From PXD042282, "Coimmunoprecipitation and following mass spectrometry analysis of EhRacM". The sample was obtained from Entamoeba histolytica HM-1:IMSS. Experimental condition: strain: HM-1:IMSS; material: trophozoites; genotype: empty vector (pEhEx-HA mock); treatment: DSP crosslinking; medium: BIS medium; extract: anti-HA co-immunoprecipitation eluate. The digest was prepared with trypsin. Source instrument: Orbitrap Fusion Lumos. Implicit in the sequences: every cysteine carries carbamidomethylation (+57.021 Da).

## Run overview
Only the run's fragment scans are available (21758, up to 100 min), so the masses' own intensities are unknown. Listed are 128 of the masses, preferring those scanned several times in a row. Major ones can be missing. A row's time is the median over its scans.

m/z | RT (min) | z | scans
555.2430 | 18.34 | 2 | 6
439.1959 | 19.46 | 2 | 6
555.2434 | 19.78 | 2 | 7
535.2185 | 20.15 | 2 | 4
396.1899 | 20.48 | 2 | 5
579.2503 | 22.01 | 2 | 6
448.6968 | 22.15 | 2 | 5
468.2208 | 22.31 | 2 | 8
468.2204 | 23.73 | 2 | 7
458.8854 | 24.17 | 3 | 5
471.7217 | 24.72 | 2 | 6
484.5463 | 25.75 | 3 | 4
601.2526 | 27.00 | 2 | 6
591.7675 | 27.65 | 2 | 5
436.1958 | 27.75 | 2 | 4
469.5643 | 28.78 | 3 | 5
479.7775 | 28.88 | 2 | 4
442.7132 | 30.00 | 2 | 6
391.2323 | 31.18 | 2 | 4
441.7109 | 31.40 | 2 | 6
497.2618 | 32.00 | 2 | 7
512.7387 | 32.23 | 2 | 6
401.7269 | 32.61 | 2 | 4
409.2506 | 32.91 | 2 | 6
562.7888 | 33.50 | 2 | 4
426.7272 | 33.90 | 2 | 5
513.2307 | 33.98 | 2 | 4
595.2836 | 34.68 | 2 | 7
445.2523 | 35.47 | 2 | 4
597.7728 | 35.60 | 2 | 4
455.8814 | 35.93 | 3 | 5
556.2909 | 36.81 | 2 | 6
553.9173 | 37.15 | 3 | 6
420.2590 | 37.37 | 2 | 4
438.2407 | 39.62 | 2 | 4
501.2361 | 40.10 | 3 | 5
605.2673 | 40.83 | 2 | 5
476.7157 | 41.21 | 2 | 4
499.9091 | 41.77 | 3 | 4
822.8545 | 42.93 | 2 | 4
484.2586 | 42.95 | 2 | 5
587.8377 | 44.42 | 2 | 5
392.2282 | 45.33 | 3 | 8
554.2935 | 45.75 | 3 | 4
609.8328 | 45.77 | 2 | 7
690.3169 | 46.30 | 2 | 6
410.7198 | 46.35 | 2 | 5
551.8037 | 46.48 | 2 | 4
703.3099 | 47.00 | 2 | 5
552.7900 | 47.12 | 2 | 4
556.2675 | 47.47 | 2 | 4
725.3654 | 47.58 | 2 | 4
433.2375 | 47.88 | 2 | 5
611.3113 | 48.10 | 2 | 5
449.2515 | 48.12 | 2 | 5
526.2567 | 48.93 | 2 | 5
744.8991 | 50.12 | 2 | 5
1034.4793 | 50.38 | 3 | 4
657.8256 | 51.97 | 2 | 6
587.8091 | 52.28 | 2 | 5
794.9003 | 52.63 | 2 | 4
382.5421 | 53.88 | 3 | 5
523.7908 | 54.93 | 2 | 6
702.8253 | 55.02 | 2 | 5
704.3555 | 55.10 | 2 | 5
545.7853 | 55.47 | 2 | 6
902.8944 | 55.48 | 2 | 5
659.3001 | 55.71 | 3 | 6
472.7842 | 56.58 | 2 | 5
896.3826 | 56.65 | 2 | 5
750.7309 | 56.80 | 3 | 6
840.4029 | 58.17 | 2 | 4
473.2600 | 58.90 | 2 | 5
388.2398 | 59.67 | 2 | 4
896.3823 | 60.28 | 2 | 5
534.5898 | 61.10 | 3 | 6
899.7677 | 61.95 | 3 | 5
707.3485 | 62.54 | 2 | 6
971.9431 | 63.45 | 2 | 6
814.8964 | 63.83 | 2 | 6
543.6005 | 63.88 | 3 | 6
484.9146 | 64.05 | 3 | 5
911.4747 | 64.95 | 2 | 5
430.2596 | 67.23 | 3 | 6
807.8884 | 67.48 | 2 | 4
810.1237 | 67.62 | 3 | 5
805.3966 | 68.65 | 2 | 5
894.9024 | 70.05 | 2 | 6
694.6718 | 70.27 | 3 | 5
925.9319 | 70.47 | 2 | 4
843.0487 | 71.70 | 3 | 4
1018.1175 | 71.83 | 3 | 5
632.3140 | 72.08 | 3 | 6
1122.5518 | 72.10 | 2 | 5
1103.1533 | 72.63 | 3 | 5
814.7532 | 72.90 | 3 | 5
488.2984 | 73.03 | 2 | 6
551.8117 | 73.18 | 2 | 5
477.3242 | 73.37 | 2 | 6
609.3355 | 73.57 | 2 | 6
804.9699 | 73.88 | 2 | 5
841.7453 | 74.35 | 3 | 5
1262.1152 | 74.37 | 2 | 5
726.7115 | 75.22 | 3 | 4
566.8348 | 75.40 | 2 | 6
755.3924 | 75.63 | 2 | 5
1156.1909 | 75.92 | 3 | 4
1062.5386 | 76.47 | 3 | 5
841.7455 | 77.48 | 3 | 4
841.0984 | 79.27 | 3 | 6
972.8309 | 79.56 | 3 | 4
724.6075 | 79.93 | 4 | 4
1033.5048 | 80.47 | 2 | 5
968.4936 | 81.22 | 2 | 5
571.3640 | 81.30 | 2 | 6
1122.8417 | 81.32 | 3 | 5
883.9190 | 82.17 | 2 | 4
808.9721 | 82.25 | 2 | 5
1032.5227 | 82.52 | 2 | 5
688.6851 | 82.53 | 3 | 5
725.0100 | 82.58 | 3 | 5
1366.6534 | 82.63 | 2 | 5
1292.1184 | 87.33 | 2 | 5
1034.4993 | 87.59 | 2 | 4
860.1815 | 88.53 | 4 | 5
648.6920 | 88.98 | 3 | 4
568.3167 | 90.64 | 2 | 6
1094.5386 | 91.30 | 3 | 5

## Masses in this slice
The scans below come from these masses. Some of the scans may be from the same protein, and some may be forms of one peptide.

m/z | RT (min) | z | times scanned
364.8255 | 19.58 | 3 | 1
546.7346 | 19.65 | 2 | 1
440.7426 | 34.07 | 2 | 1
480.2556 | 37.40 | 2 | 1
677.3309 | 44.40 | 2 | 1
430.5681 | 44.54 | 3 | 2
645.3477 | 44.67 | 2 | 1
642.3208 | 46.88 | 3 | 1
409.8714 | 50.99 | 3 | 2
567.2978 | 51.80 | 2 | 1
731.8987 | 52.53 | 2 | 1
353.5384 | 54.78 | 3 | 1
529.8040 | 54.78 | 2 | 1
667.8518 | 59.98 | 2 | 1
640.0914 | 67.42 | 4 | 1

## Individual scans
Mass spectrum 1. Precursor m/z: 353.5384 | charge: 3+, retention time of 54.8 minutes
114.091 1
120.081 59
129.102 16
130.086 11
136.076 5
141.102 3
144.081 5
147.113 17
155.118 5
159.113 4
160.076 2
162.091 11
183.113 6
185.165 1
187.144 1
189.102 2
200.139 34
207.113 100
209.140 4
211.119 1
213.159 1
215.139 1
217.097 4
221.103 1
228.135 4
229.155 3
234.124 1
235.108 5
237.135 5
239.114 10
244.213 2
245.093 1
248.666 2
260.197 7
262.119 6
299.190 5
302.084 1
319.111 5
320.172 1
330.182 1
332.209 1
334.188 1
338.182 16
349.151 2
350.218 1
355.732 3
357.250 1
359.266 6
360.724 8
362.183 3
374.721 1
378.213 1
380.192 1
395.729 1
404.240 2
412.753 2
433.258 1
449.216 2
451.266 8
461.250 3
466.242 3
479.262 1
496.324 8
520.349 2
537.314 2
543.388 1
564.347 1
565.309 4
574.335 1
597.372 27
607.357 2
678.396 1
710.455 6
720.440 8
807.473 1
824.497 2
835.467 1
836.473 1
Top hit: SFNITHVLK
P(correct): 99%
Ion assignments: 207.113 a2, 120.081 F immonium, 200.139 int(NI-CO), 597.372 y5, 147.113 y1, 338.182 int(THV), 129.102 y1-H2O, 130.086 y1-NH3, 239.114 int(TH), 496.324 y4, 451.266 int(ITHV), 260.197 y2, 262.119 int(FN), 710.455 y6, 359.266 y3, 235.108 b2, 237.135 int(HV), 299.190 y5(2+), 217.097 b2-H2O, 228.135 int(NI), 209.140 int(HV-CO), 466.242 int(NITH), 355.732 y6(2+), 824.497 y7, 248.666 y4(2+), 404.240 y7-NH3(2+), 349.151 b3, 412.753 y7(2+), 234.124 int(FN-CO), 187.144 int(IT-CO), 350.218 int(HVL), 213.159 int(VL), 211.119 int(TH-CO), 807.473 y7-NH3, 320.172 int(THV-H2O), 185.165 int(VL-CO), 215.139 int(IT), 221.103 int(TH-H2O)

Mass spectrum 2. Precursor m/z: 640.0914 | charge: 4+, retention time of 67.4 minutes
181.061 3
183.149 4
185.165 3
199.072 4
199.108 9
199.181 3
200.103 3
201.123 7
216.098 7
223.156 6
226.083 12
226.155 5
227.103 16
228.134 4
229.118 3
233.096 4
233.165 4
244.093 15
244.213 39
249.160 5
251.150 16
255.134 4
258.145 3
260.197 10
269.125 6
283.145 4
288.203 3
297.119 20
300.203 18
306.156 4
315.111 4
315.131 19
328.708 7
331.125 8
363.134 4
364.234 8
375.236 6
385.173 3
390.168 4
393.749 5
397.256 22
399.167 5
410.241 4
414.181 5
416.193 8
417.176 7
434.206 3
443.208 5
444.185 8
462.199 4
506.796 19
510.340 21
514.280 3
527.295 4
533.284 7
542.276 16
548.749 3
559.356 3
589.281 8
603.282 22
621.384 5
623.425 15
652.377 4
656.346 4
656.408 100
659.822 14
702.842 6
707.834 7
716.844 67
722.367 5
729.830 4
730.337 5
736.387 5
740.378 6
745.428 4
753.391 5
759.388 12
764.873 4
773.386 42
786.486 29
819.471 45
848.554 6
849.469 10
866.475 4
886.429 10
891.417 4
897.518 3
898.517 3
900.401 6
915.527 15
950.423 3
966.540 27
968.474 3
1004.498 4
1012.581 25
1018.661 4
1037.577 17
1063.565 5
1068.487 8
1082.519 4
Top hit: KPGCVPTCPAHINIPEYIIHLK
P(correct): 99%
Ion assignments: 716.844 b13(2+), 773.386 b14(2+), 786.486 y6, 1012.581 y8, 397.256 y3, 603.282 b11(2+), 510.340 y4, 506.796 y8(2+), 542.276 b5, 623.425 y5, 915.527 y7, 659.822 b12(2+), 260.197 y2, 886.429 b16(2+), 364.234 int(IIH), 1068.487 b10, 533.284 int(PAHIN), 707.834 b13-H2O(2+), 900.401 b8, 740.378 b7, 393.749 y6(2+), 414.181 int(PGCV), 443.208 b4, 722.367 b7-H2O, 226.155 b2, 753.391 int(PEYIIH), 390.168 int(PEY), 315.111 int(PGC), 745.428 y12(2+), 306.156 int(PAH), 764.873 b14-NH3(2+), 527.295 int(YIIH), 514.280 a5, 898.517 y7-H2O+i, 897.518 y7-H2O
Likely also present: TNDVLFDVVEK [z=2] - 216.098 b2, 331.125 b3, 736.387 y6, 849.469 y7, 1063.565 y9

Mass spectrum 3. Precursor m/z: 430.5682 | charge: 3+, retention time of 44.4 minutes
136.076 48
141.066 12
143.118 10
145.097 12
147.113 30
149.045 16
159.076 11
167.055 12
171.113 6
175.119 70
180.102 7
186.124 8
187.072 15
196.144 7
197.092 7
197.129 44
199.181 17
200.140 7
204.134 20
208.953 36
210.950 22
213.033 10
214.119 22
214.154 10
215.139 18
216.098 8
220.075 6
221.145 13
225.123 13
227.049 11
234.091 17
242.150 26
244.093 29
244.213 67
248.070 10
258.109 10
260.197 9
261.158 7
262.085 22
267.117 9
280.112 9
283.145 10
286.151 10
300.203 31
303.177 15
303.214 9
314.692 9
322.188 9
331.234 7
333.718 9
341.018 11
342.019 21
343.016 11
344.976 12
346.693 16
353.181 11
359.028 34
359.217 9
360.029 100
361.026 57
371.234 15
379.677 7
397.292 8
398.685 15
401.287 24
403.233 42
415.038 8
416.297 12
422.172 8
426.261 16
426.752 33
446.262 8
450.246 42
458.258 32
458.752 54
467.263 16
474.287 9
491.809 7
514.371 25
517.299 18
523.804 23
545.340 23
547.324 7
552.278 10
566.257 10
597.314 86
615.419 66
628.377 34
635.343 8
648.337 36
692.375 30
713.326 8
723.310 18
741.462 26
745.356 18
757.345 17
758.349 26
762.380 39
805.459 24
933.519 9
Top hit: GGELQIM(+15.99)ELKR
P(correct): 99%
Ion assignments: 175.119 y1, 458.752 y7-NH3(2+), 403.233 y6(2+), 628.377 y5-CH4SO, 458.258 y7-H2O(2+), 692.375 y5, 244.093 b3, 741.462 y6-CH4SO, 805.459 y6, 523.804 y8(2+), 545.340 y4, 745.356 b7, 346.693 y5(2+), 467.263 y7(2+), 371.234 y6-CH4SO(2+), 416.297 y3, 314.692 y5-CH4SO(2+), 303.214 y2, 933.519 y7, 216.098 a3, 200.140 y3-NH3(2+), 491.809 y8-CH4SO(2+)
Likely also present: VNMADALK [z=2] - 147.113 y1, 214.119 b2, 260.197 y2, 331.234 y3, 446.262 y4, 517.299 y5, 648.337 y6, 762.380 y7

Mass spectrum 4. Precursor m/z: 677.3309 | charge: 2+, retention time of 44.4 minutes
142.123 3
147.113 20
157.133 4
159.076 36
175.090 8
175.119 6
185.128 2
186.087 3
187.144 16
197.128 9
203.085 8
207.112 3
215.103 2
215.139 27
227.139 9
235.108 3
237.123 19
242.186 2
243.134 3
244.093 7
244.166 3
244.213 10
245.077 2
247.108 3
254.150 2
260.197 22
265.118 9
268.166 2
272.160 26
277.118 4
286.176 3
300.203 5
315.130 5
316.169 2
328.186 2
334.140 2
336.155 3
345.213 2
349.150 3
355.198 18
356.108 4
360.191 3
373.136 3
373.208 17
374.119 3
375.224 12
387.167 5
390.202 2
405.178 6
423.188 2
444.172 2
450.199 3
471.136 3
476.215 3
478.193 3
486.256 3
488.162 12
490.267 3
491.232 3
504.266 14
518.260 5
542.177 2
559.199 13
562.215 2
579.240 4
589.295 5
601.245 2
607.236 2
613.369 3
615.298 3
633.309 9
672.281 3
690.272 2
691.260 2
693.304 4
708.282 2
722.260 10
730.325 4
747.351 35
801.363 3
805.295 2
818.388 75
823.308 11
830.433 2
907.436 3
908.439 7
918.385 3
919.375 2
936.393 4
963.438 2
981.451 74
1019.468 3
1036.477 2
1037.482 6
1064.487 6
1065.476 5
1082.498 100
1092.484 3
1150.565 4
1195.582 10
Top hit: SAITYANEEDIK
P(correct): 99%
Ion assignments: 1082.498 y9, 818.388 y7, 981.451 y8, 159.076 b2, 747.351 y6, 215.139 int(IT), 272.160 b3, 260.197 y2, 147.113 y1, 237.123 int(TY-CO), 355.198 b4-H2O, 373.208 b4, 187.144 int(IT-CO), 504.266 y4, 375.224 y3, 488.162 int(NEED), 1195.582 y10, 633.309 y5, 197.128 int(IT-H2O), 265.118 int(TY), 244.093 int(NE), 1064.487 y9-H2O, 315.130 int(ANE), 1065.476 y9-NH3, 518.260 b5-H2O, 589.295 b6-H2O, 157.133 int(AI-CO), 356.108 int(EED-H2O), 730.325 y6-NH3, 207.112 int(YA-CO), 486.256 y4-H2O, 286.176 int(AIT), 478.193 int(YANE), 615.298 y5-H2O, 450.199 int(TYAN), 244.166 a3, 373.136 int(NEE), 186.087 int(AN), 374.119 int(EED), 349.150 int(YAN), 336.155 int(TYA), 491.232 y8(2+), 801.363 y7-NH3, 235.108 int(YA), 247.108 int(TY-H2O), 254.150 b3-H2O, 245.077 int(ED), 444.172 int(ANEE), 185.128 int(AI), 963.438 y8-H2O, 242.186 y2-H2O, 268.166 int(AIT-H2O), 345.213 a4
Likely also present: AMLETINSESEK [z=2] - 203.085 b2, 316.169 b3, 693.304 y6, 907.436 y8, 1036.477 y9

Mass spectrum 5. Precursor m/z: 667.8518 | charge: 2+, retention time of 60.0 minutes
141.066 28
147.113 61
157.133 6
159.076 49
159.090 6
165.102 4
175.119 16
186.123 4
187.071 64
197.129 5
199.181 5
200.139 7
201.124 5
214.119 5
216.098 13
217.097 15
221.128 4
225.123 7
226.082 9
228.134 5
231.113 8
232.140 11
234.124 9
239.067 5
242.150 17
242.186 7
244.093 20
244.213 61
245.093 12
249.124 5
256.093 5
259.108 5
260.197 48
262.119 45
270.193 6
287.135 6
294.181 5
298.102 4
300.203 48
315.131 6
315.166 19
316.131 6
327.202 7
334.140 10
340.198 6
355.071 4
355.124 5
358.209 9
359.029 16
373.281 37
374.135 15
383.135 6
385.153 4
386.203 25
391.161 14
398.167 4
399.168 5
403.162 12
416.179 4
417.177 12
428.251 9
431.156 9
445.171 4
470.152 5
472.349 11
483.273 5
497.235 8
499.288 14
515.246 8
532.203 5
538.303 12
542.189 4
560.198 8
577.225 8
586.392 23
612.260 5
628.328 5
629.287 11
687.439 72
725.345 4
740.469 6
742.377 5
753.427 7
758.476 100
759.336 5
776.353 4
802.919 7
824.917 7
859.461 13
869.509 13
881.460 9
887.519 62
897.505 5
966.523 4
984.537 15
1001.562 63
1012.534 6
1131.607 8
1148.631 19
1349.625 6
Top hit: GEFNEATNVILK
P(correct): 99%
Ion assignments: 758.476 y7, 687.439 y6, 187.071 b2, 1001.562 y9, 887.519 y8, 147.113 y1, 159.076 a2, 260.197 y2, 262.119 int(FN), 373.281 y3, 386.203 int(ATNV), 586.392 y5, 244.093 int(NE), 1148.631 y10, 315.166 int(TNV), 984.537 y9-NH3, 391.161 int(EFN), 216.098 int(TN), 869.509 y8-H2O, 472.349 y4, 334.140 b3, 234.124 int(FN-CO), 226.082 int(NE-H2O), 431.156 b4-NH3, 428.251 int(TNVI), 560.198 b5-NH3, 577.225 b5, 1131.607 y10-NH3, 327.202 int(NVI), 242.186 y2-H2O, 316.131 b3-H2O, 287.135 int(ATN), 315.131 int(NEA), 740.469 y7-H2O, 214.119 int(NV), 416.179 int(NEAT), 186.123 int(NV-CO)

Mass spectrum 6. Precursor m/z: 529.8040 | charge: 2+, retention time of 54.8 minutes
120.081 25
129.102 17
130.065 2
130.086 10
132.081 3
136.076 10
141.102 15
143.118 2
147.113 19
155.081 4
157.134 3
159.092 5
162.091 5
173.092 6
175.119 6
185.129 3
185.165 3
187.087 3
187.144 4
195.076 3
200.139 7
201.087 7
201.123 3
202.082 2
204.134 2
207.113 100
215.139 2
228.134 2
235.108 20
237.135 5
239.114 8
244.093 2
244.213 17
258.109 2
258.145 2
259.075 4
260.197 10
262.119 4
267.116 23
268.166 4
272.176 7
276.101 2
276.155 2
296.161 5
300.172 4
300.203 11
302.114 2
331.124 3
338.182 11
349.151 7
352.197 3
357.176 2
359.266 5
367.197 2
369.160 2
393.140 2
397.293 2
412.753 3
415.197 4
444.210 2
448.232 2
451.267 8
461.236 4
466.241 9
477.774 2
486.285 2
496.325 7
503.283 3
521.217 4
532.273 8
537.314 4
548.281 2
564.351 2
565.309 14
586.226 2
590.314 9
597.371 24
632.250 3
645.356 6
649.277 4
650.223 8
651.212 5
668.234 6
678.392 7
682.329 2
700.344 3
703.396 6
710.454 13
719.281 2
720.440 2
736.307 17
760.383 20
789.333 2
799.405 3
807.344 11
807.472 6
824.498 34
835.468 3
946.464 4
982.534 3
Same neutral mass as scan 1, in a different charge state and at about the same time. Shared peaks include scan 1's y1, y2, y3, y4, y5, y6, y7 and y7(2+).
Top hit: SFNITHVLK
P(correct): 99%
Ion assignments: 207.113 a2, 824.498 y7, 120.081 F immonium, 597.371 y5, 235.108 b2, 147.113 y1, 129.102 y1-H2O, 710.454 y6, 338.182 int(THV), 260.197 y2, 130.086 y1-NH3, 466.241 int(NITH), 451.267 int(ITHV), 239.114 int(TH), 200.139 int(NI-CO), 349.151 b3, 496.325 y4, 807.472 y7-NH3, 359.266 y3, 237.135 int(HV), 187.144 int(IT-CO), 262.119 int(FN), 352.197 int(ITH), 799.405 b7, 412.753 y7(2+), 700.344 b6, 486.285 y8(2+), 228.134 int(NI), 215.139 int(IT), 477.774 y8-NH3(2+), 682.329 b6-H2O
Likely also present: LWDIAGQEK [z=2] - 276.155 y2, 300.172 b2, 415.197 b3, 461.236 y4, 532.273 y5, 645.356 y6, 760.383 y7, 946.464 y8

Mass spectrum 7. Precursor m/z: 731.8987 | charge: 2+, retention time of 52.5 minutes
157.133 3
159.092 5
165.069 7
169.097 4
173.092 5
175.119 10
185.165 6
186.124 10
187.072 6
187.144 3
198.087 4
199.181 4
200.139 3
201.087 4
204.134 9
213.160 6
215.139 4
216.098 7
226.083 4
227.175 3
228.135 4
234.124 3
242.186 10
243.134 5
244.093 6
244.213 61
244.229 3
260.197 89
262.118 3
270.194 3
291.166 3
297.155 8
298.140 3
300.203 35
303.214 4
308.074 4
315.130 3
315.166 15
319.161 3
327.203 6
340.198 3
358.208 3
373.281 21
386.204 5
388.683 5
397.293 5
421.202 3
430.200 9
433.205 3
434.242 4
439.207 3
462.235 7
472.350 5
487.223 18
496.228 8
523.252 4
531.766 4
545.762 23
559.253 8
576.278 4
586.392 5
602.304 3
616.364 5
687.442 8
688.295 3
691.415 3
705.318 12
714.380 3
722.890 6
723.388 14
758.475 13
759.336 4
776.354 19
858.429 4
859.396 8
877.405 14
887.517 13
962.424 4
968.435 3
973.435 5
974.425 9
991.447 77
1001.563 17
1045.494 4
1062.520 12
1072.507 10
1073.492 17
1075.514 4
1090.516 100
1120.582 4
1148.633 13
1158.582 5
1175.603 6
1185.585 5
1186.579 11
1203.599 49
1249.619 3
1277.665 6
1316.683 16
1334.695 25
Against scan 5, this peptide measures about 128.09 Da heavier. The peaks in common include scan 5's y3, y4, y5, y6, y7, y8, y9 and y10. Moved by the same mass: that scan's b2 to 315.166 (b3 here), b3 to 462.235 (b4 here), b5 to 705.318 (b6 here).
Top hit: KGEFNEATNVILK
P(correct): 99%
Ion assignments: 1090.516 b10, 260.197 y2, 991.447 b9, 1203.599 b11, 1334.695 y12, 545.762 b10(2+), 373.281 y3, 776.354 b7, 487.223 b9-H2O(2+), 1073.492 b10-NH3, 1001.563 y9, 1316.683 b12, 315.166 b3, 723.388 prec-NH3(2+), 877.405 b8, 758.475 y7, 887.517 y8, 1148.633 y10, 705.318 b6, 1062.520 a10, 1186.579 b11-NH3, 242.186 y2-H2O, 1072.507 b10-H2O, 186.124 b2, 974.425 b9-NH3, 430.200 b8-H2O(2+), 687.442 y6, 496.228 b9(2+), 559.253 b5-NH3, 297.155 b3-H2O, 859.396 b8-H2O, 462.235 b4, 216.098 int(TN), 213.160 int(VI), 185.165 int(VI-CO), 327.203 int(NVI), 1277.665 y11, 722.890 prec-H2O(2+), 1175.603 a11, 244.093 int(NE), 187.072 int(GE), 173.092 int(AT), 586.392 y5, 973.435 b9-H2O, 472.350 y4, 388.683 b7(2+), 386.204 int(ATNV), 1185.585 b11-H2O, 434.242 a4, 201.087 int(EA), 576.278 b5, 169.097 b2-NH3, 226.083 int(NE-H2O), 198.087 int(TN-H2O), 199.181 int(IL-CO), 759.336 b7-NH3, 602.304 b11(2+), 315.130 int(NEA), 298.140 b3-NH3, 262.118 int(FN), 439.207 b8(2+), 227.175 int(IL), 688.295 b6-NH3, 234.124 int(FN-CO)

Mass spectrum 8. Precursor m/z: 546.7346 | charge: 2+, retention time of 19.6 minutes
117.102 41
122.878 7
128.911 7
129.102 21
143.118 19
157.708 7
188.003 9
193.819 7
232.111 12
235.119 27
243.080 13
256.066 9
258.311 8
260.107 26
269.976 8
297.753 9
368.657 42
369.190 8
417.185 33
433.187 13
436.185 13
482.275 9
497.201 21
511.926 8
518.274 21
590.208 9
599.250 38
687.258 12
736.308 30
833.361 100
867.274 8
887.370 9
Top hit: VCPHYCEK
P(correct): 99%
Ion assignments: 833.361 y6, 368.657 y5(2+), 599.250 y4, 417.185 y6(2+), 736.308 y5, 235.119 int(PH), 260.107 b2, 129.102 y1-H2O, 497.201 y7(2+), 436.185 y3, 232.111 a2, 687.258 int(PHYCE)

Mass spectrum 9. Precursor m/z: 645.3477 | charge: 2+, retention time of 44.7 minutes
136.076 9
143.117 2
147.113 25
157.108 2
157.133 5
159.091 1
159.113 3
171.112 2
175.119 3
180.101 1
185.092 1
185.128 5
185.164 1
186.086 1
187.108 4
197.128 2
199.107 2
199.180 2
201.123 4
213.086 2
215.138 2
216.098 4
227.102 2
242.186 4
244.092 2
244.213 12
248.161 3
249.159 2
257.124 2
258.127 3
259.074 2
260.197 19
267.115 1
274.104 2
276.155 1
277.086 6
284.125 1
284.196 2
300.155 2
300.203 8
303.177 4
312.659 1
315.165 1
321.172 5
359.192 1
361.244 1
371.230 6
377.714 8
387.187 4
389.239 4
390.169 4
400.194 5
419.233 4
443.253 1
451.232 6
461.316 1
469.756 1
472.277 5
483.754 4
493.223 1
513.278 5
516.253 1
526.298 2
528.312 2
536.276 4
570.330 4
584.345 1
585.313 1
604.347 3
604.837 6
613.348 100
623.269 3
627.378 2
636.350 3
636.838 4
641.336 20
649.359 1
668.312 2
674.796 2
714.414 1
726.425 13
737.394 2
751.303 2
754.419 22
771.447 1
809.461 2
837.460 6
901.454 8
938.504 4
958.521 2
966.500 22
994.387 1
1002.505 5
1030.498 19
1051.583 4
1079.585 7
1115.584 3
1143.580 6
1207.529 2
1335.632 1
Top hit: RGGELQIM(+15.99)ELK
P(correct): 99%
Ion assignments: 613.348 prec-CH4SO(2+), 147.113 y1, 754.419 b7, 966.500 b9-CH4SO, 641.336 b6, 1030.498 b9, 260.197 y2, 726.425 a7, 377.714 b7(2+), 901.454 b8, 1079.585 b10-CH4SO, 451.232 b8(2+), 837.460 b8-CH4SO, 1143.580 b10, 371.230 y3-H2O, 472.277 y4-CH4SO, 321.172 b6(2+), 400.194 b4, 513.278 b5, 1002.505 a9, 389.239 y3, 636.838 prec-NH3(2+), 390.169 int(IM(+15.99)E), 242.186 y2-H2O, 536.276 y4, 1115.584 y10-H2O, 300.155 int(GEL), 737.394 b7-NH3, 244.092 int(GGE), 649.359 y5, 312.659 b6-NH3(2+)

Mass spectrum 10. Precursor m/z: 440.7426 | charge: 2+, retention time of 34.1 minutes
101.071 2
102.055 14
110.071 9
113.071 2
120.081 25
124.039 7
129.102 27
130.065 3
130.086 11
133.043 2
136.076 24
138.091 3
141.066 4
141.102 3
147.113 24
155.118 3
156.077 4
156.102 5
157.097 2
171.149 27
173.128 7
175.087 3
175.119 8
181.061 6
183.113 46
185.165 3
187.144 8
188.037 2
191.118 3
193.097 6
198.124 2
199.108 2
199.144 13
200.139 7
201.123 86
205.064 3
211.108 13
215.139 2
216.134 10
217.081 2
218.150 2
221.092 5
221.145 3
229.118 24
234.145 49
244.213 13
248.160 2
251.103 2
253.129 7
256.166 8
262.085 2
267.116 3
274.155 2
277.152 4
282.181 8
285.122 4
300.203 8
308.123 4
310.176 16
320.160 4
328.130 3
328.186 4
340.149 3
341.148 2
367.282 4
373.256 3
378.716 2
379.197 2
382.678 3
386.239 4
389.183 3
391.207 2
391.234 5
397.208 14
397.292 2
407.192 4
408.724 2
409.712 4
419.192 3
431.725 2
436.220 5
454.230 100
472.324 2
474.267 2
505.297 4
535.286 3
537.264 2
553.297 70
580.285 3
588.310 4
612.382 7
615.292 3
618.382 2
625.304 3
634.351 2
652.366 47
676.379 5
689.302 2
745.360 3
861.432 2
Top hit: EVVVGYSK
P(correct): 99%
Ion assignments: 454.230 y4, 201.123 a2, 553.297 y5, 234.145 y2, 652.366 y6, 129.102 y1-H2O, 171.149 int(VV-CO), 147.113 y1, 229.118 b2, 136.076 Y immonium, 310.176 b3-H2O, 102.055 a1, 397.208 y3, 211.108 b2-H2O, 199.144 int(VV), 130.086 y1-NH3, 216.134 y2-H2O, 256.166 int(VVG), 193.097 int(GY-CO), 436.220 y4-H2O, 221.092 int(GY), 407.192 int(VGYS), 308.123 int(GYS), 328.186 b3, 320.160 int(VGY), 277.152 y5(2+), 535.286 y5-H2O, 251.103 int(YS), 379.197 y3-H2O, 634.351 y6-H2O, 157.097 int(VG)

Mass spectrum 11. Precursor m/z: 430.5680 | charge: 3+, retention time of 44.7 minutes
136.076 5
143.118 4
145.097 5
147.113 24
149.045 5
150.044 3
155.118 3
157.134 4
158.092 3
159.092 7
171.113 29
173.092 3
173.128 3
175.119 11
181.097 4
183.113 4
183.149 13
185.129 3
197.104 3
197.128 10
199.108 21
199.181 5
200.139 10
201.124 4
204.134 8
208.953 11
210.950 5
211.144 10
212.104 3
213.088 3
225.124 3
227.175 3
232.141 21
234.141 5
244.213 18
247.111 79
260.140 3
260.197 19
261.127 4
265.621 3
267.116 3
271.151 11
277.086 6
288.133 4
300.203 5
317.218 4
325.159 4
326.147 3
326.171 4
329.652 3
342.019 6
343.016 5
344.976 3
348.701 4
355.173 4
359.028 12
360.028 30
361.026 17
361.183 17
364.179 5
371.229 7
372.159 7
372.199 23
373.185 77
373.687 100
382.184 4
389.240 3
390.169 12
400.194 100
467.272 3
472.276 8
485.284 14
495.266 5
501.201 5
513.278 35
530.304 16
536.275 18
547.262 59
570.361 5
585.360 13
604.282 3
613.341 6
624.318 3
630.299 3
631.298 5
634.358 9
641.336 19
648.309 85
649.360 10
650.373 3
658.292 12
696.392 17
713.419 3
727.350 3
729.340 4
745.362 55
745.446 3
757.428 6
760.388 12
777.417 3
The same neutral mass as scan 9, at another charge and at about the same time. Shared peaks include that scan's b4, b5, b6, y1, y2, y3, y4 and y5.
Top hit: RGGELQIM(+15.99)ELK
P(correct): 99%
Ion assignments: 400.194 b4, 513.278 b5, 147.113 y1, 372.199 a4, 641.336 b6, 260.197 y2, 536.275 y4, 485.284 a5, 585.360 y5-CH4SO, 390.169 int(IM(+15.99)E), 760.388 y6-NH3, 271.151 b3, 649.360 y5, 472.276 y4-CH4SO, 372.159 int(IM(+15.99)E-H2O), 371.229 y3-H2O, 613.341 a6, 495.266 b5-H2O, 382.184 b4-H2O, 777.417 y6, 713.419 y6-CH4SO, 389.240 y3, 197.104 b2-NH3
Likely also present: IPTWEGR [z=2] - 175.119 y1, 211.144 b2, 232.141 y2, 361.183 y3, 547.262 y4, 648.309 y5, 745.362 y6

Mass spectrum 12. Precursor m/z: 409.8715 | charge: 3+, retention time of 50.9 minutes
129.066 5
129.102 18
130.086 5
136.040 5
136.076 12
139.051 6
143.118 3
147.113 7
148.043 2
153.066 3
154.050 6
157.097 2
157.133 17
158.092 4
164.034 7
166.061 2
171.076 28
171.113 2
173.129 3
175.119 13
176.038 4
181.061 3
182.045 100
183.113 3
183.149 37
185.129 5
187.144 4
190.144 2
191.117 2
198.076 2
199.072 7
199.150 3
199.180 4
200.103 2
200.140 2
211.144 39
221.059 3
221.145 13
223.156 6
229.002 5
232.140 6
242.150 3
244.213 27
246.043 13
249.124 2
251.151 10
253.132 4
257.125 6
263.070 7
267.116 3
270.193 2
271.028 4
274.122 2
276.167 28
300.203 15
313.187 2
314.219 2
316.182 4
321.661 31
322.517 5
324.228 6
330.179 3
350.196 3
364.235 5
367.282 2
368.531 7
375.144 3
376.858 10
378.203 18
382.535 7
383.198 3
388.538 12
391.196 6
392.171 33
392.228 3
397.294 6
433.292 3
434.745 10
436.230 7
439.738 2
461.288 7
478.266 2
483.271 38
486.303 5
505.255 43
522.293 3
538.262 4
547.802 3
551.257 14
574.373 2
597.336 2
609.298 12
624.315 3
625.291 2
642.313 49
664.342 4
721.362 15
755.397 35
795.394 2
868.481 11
Top hit: DM(+15.99)PLLHICGR
P(correct): 99%
Ion assignments: 642.313 y5, 505.255 y4, 483.271 y8(2+), 755.397 y6, 392.171 y3, 321.661 y5(2+), 378.203 y6(2+), 175.119 y1, 388.538 prec-CH4SO(3+), 868.481 y7, 434.745 y7(2+), 461.288 int(PLLH), 263.070 b2, 199.072 b2-CH4SO, 232.140 y2, 324.228 int(PLL), 322.517 y8(3+), 364.235 int(LLH), 158.092 y1-NH3, 253.132 y4(2+), 522.293 b5-CH4SO, 375.144 y3-NH3, 625.291 y5-NH3, 574.373 int(PLLHI)

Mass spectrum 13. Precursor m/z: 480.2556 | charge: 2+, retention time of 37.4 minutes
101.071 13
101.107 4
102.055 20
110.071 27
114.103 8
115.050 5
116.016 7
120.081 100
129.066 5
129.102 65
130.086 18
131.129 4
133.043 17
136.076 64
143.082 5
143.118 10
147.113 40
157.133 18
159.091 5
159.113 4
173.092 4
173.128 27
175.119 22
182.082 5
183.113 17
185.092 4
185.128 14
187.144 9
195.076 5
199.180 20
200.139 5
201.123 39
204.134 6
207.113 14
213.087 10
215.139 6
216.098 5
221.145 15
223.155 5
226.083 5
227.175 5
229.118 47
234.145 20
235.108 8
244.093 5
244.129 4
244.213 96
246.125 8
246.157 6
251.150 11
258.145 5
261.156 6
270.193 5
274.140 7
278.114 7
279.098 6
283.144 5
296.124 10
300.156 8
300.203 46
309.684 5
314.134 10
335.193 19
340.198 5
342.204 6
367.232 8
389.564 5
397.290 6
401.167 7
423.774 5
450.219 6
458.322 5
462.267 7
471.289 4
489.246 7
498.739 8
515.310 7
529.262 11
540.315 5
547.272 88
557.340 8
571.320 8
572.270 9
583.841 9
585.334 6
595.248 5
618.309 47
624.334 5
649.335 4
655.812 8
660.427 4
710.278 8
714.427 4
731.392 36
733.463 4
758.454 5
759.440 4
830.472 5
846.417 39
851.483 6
Top hit: IDIAPDTSK
P(correct): 99%
Ion assignments: 547.272 y5, 129.102 y1-H2O, 618.309 y6, 229.118 b2, 147.113 y1, 846.417 y8, 201.123 a2, 731.392 y7, 234.145 y2, 335.193 y3, 130.086 y1-NH3, 529.262 y5-H2O, 296.124 int(PDT-H2O), 314.134 int(PDT), 300.156 int(DIA), 274.140 y5(2+), 401.167 int(PDTS), 342.204 b3, 450.219 y4, 101.107 K immonium

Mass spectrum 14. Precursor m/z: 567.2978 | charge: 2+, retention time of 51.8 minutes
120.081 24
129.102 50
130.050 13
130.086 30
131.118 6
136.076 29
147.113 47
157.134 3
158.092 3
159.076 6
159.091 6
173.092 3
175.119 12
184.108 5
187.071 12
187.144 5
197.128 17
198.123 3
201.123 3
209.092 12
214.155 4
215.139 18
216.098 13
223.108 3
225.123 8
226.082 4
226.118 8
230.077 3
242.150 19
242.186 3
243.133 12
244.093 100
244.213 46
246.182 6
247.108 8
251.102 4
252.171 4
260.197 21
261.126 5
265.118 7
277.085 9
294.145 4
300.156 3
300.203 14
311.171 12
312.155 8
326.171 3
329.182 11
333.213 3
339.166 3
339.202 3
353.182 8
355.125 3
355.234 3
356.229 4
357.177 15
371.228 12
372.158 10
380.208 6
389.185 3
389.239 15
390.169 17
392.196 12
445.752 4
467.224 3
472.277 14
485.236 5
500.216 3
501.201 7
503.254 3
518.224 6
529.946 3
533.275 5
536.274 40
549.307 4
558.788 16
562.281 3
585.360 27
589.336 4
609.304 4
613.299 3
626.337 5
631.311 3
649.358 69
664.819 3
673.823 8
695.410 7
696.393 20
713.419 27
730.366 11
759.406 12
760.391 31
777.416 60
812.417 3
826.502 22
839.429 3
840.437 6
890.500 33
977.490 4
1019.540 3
Against scan 9, the neutral mass is about 156.10 Da lighter. Shared peaks include scan 9's y1, y2, y3, y4 and y5. Moved by the same mass: that scan's b4 to 244.093 (b3 here), b5 to 357.177 (b4 here), b6 to 485.236 (b5 here).
Top hit: GGELQIM(+15.99)ELK
P(correct): 99%
Ion assignments: 244.093 b3, 649.358 y5, 777.416 y6, 129.102 y1-H2O, 147.113 y1, 536.274 y4, 890.500 y7, 760.391 y6-NH3, 130.086 y1-NH3, 585.360 y5-CH4SO, 713.419 y6-CH4SO, 826.502 y7-CH4SO, 260.197 y2, 242.150 int(LQ), 215.139 int(EL-CO), 390.169 int(IM(+15.99)E), 558.788 prec-NH3(2+), 389.239 y3, 357.177 b4, 472.277 y4-CH4SO, 216.098 a3, 243.133 int(EL), 371.228 y3-H2O, 187.071 int(GE), 759.406 y6-H2O, 329.182 a4, 372.158 int(IM(+15.99)E-H2O), 277.085 int(M(+15.99)E), 225.123 int(EL-H2O), 159.076 int(GE-CO), 380.208 y6-H2O(2+), 518.224 int(QIM(+15.99)E), 261.126 int(IM(+15.99)), 485.236 b5, 226.082 b3-H2O, 445.752 y7(2+), 214.155 int(LQ-CO), 300.156 int(GEL), 339.166 b4-H2O, 389.185 int(QIM(+15.99)), 467.224 b5-H2O, 242.186 y2-H2O, 503.254 int(IM(+15.99)EL), 355.234 int(LQI), 1019.540 y8

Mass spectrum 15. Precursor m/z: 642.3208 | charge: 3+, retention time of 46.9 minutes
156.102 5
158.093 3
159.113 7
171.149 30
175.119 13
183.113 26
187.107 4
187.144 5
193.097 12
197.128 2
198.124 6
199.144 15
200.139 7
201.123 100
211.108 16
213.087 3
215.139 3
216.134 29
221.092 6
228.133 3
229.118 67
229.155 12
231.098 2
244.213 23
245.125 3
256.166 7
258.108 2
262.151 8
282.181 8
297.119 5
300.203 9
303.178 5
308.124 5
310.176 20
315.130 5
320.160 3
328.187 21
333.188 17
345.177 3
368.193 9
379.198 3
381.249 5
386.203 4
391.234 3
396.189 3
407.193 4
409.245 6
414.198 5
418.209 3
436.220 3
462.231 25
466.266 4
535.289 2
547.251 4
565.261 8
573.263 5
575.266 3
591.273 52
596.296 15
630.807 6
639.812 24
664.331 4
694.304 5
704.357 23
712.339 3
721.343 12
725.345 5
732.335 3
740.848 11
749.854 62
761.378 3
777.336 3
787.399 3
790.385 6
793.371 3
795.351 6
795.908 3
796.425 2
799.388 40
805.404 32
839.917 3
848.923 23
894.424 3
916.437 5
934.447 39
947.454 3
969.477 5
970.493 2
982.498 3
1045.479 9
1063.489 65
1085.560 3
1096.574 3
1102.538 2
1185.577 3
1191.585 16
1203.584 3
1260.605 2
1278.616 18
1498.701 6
Compared with scan 10, this peptide measures about 1044.47 Da heavier. The peaks in common include that scan's b2 and b3. Shifted by that mass, divided by the ion's charge: that scan's y1 to 1191.585 (y10 here), y2 to 1278.616 (y11 here), y4 to 1498.701 (y13 here), y5(2+) to 799.388 (y14(2+) here).
Top hit: EVVVGYSKEETIEEASR
P(correct): 99%
Ion assignments: 201.123 a2, 229.118 b2, 1063.489 y9, 749.854 y13(2+), 591.273 y5, 799.388 y14(2+), 934.447 y8, 805.404 y7, 171.149 int(VV-CO), 216.134 int(SK), 462.231 y4, 639.812 y11(2+), 848.923 y15(2+), 704.357 y6, 328.187 b3, 310.176 b3-H2O, 1278.616 y11, 333.188 y3, 1191.585 y10, 211.108 b2-H2O, 596.296 y10(2+), 199.144 int(VV), 175.119 y1, 193.097 int(GY-CO), 721.343 y12(2+), 740.848 y13-H2O(2+), 1045.479 y9-H2O, 262.151 y2, 256.166 int(VVG), 1498.701 y13, 790.385 y14-H2O(2+), 198.124 int(SK-H2O), 221.092 int(GY), 630.807 y11-H2O(2+), 409.245 b4-H2O, 187.144 int(TI-CO), 308.124 int(GYS), 916.437 y8-H2O, 573.263 y5-H2O, 466.266 b5-H2O, 407.193 int(VGYS), 345.177 int(SKE), 215.139 int(TI), 320.160 int(VGY), 436.220 int(GYSK), 787.399 y7-H2O, 245.125 y2-NH3, 839.917 y15-H2O(2+), 158.093 y1-NH3, 1203.584 b11-H2O, 712.339 y12-H2O(2+), 379.198 int(YSK), 213.087 int(ET-H2O), 1260.605 y11-H2O, 197.128 int(TI-H2O), 231.098 int(ET), 1102.538 b10-H2O

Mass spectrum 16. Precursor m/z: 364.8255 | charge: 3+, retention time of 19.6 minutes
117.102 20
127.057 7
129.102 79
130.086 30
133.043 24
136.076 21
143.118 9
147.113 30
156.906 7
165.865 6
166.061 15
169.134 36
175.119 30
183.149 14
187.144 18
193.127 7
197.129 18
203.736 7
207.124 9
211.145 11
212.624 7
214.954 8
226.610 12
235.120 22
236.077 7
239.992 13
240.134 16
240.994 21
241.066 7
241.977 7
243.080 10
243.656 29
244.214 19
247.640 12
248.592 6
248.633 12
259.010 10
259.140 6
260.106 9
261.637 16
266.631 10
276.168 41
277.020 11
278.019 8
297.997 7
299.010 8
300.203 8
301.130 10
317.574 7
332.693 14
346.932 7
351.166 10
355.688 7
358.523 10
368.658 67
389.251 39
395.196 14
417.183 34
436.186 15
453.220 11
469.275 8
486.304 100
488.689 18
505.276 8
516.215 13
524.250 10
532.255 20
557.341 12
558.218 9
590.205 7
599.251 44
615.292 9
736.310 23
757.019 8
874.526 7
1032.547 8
The same neutral mass as scan 8, at another charge and at about the same time. Shared peaks include scan 8's b2, y3, y4, y5, y5(2+) and y6(2+).
Top hit: VCPHYCEK
P(correct): 99%
Ion assignments: 129.102 y1-H2O, 368.658 y5(2+), 599.251 y4, 417.183 y6(2+), 147.113 y1, 130.086 y1-NH3, 133.043 C(cam) immonium, 736.310 y5, 136.076 Y immonium, 488.689 y7-NH3(2+), 436.186 y3, 260.106 b2, 590.205 int(HYCE)

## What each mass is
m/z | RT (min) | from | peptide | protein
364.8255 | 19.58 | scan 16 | VCPHYCEK | Glutamate synthase beta subunit, putative (C4LUA1)
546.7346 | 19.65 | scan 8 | VCPHYCEK | Glutamate synthase beta subunit, putative (C4LUA1)
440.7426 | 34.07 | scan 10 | EVVVGYSK | Glutamate synthase beta subunit, putative (C4LUA1)
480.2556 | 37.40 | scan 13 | IDIAPDTSK | Glutamate synthase beta subunit, putative (C4LUA1)
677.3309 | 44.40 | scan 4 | SAITYANEEDIK | Glutamate synthase beta subunit, putative (C4LUA1)
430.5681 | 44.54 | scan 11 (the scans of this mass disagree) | RGGELQIM(+15.99)ELK | Glutamate synthase beta subunit, putative (C4LUA1)
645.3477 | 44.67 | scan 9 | RGGELQIM(+15.99)ELK | Glutamate synthase beta subunit, putative (C4LUA1)
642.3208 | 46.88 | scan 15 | EVVVGYSKEETIEEASR | Glutamate synthase beta subunit, putative (C4LUA1)
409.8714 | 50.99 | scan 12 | DM(+15.99)PLLHICGR | Glutamate synthase beta subunit, putative (C4LUA1)
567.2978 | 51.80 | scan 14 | GGELQIM(+15.99)ELK | Glutamate synthase beta subunit, putative (C4LUA1)
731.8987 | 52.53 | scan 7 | KGEFNEATNVILK | Glutamate synthase beta subunit, putative (C4LUA1)
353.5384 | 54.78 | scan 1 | SFNITHVLK | Glutamate synthase beta subunit, putative (C4LUA1)
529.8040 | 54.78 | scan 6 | SFNITHVLK | Glutamate synthase beta subunit, putative (C4LUA1)
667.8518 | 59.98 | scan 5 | GEFNEATNVILK | Glutamate synthase beta subunit, putative (C4LUA1)
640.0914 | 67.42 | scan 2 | KPGCVPTCPAHINIPEYIIHLK | Glutamate synthase beta subunit, putative (C4LUA1)

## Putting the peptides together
- Scans 1, 2, 3, 4, 5, 6, 7, 8, 9, 10, 11, 12, 13, 14, 15 and 16: 13 peptides of Glutamate synthase beta subunit, putative (EHI_110520, C4LUA1). These scans cover residues 3-11, 23-39, 45-97 and 104-136 of its 448 residues.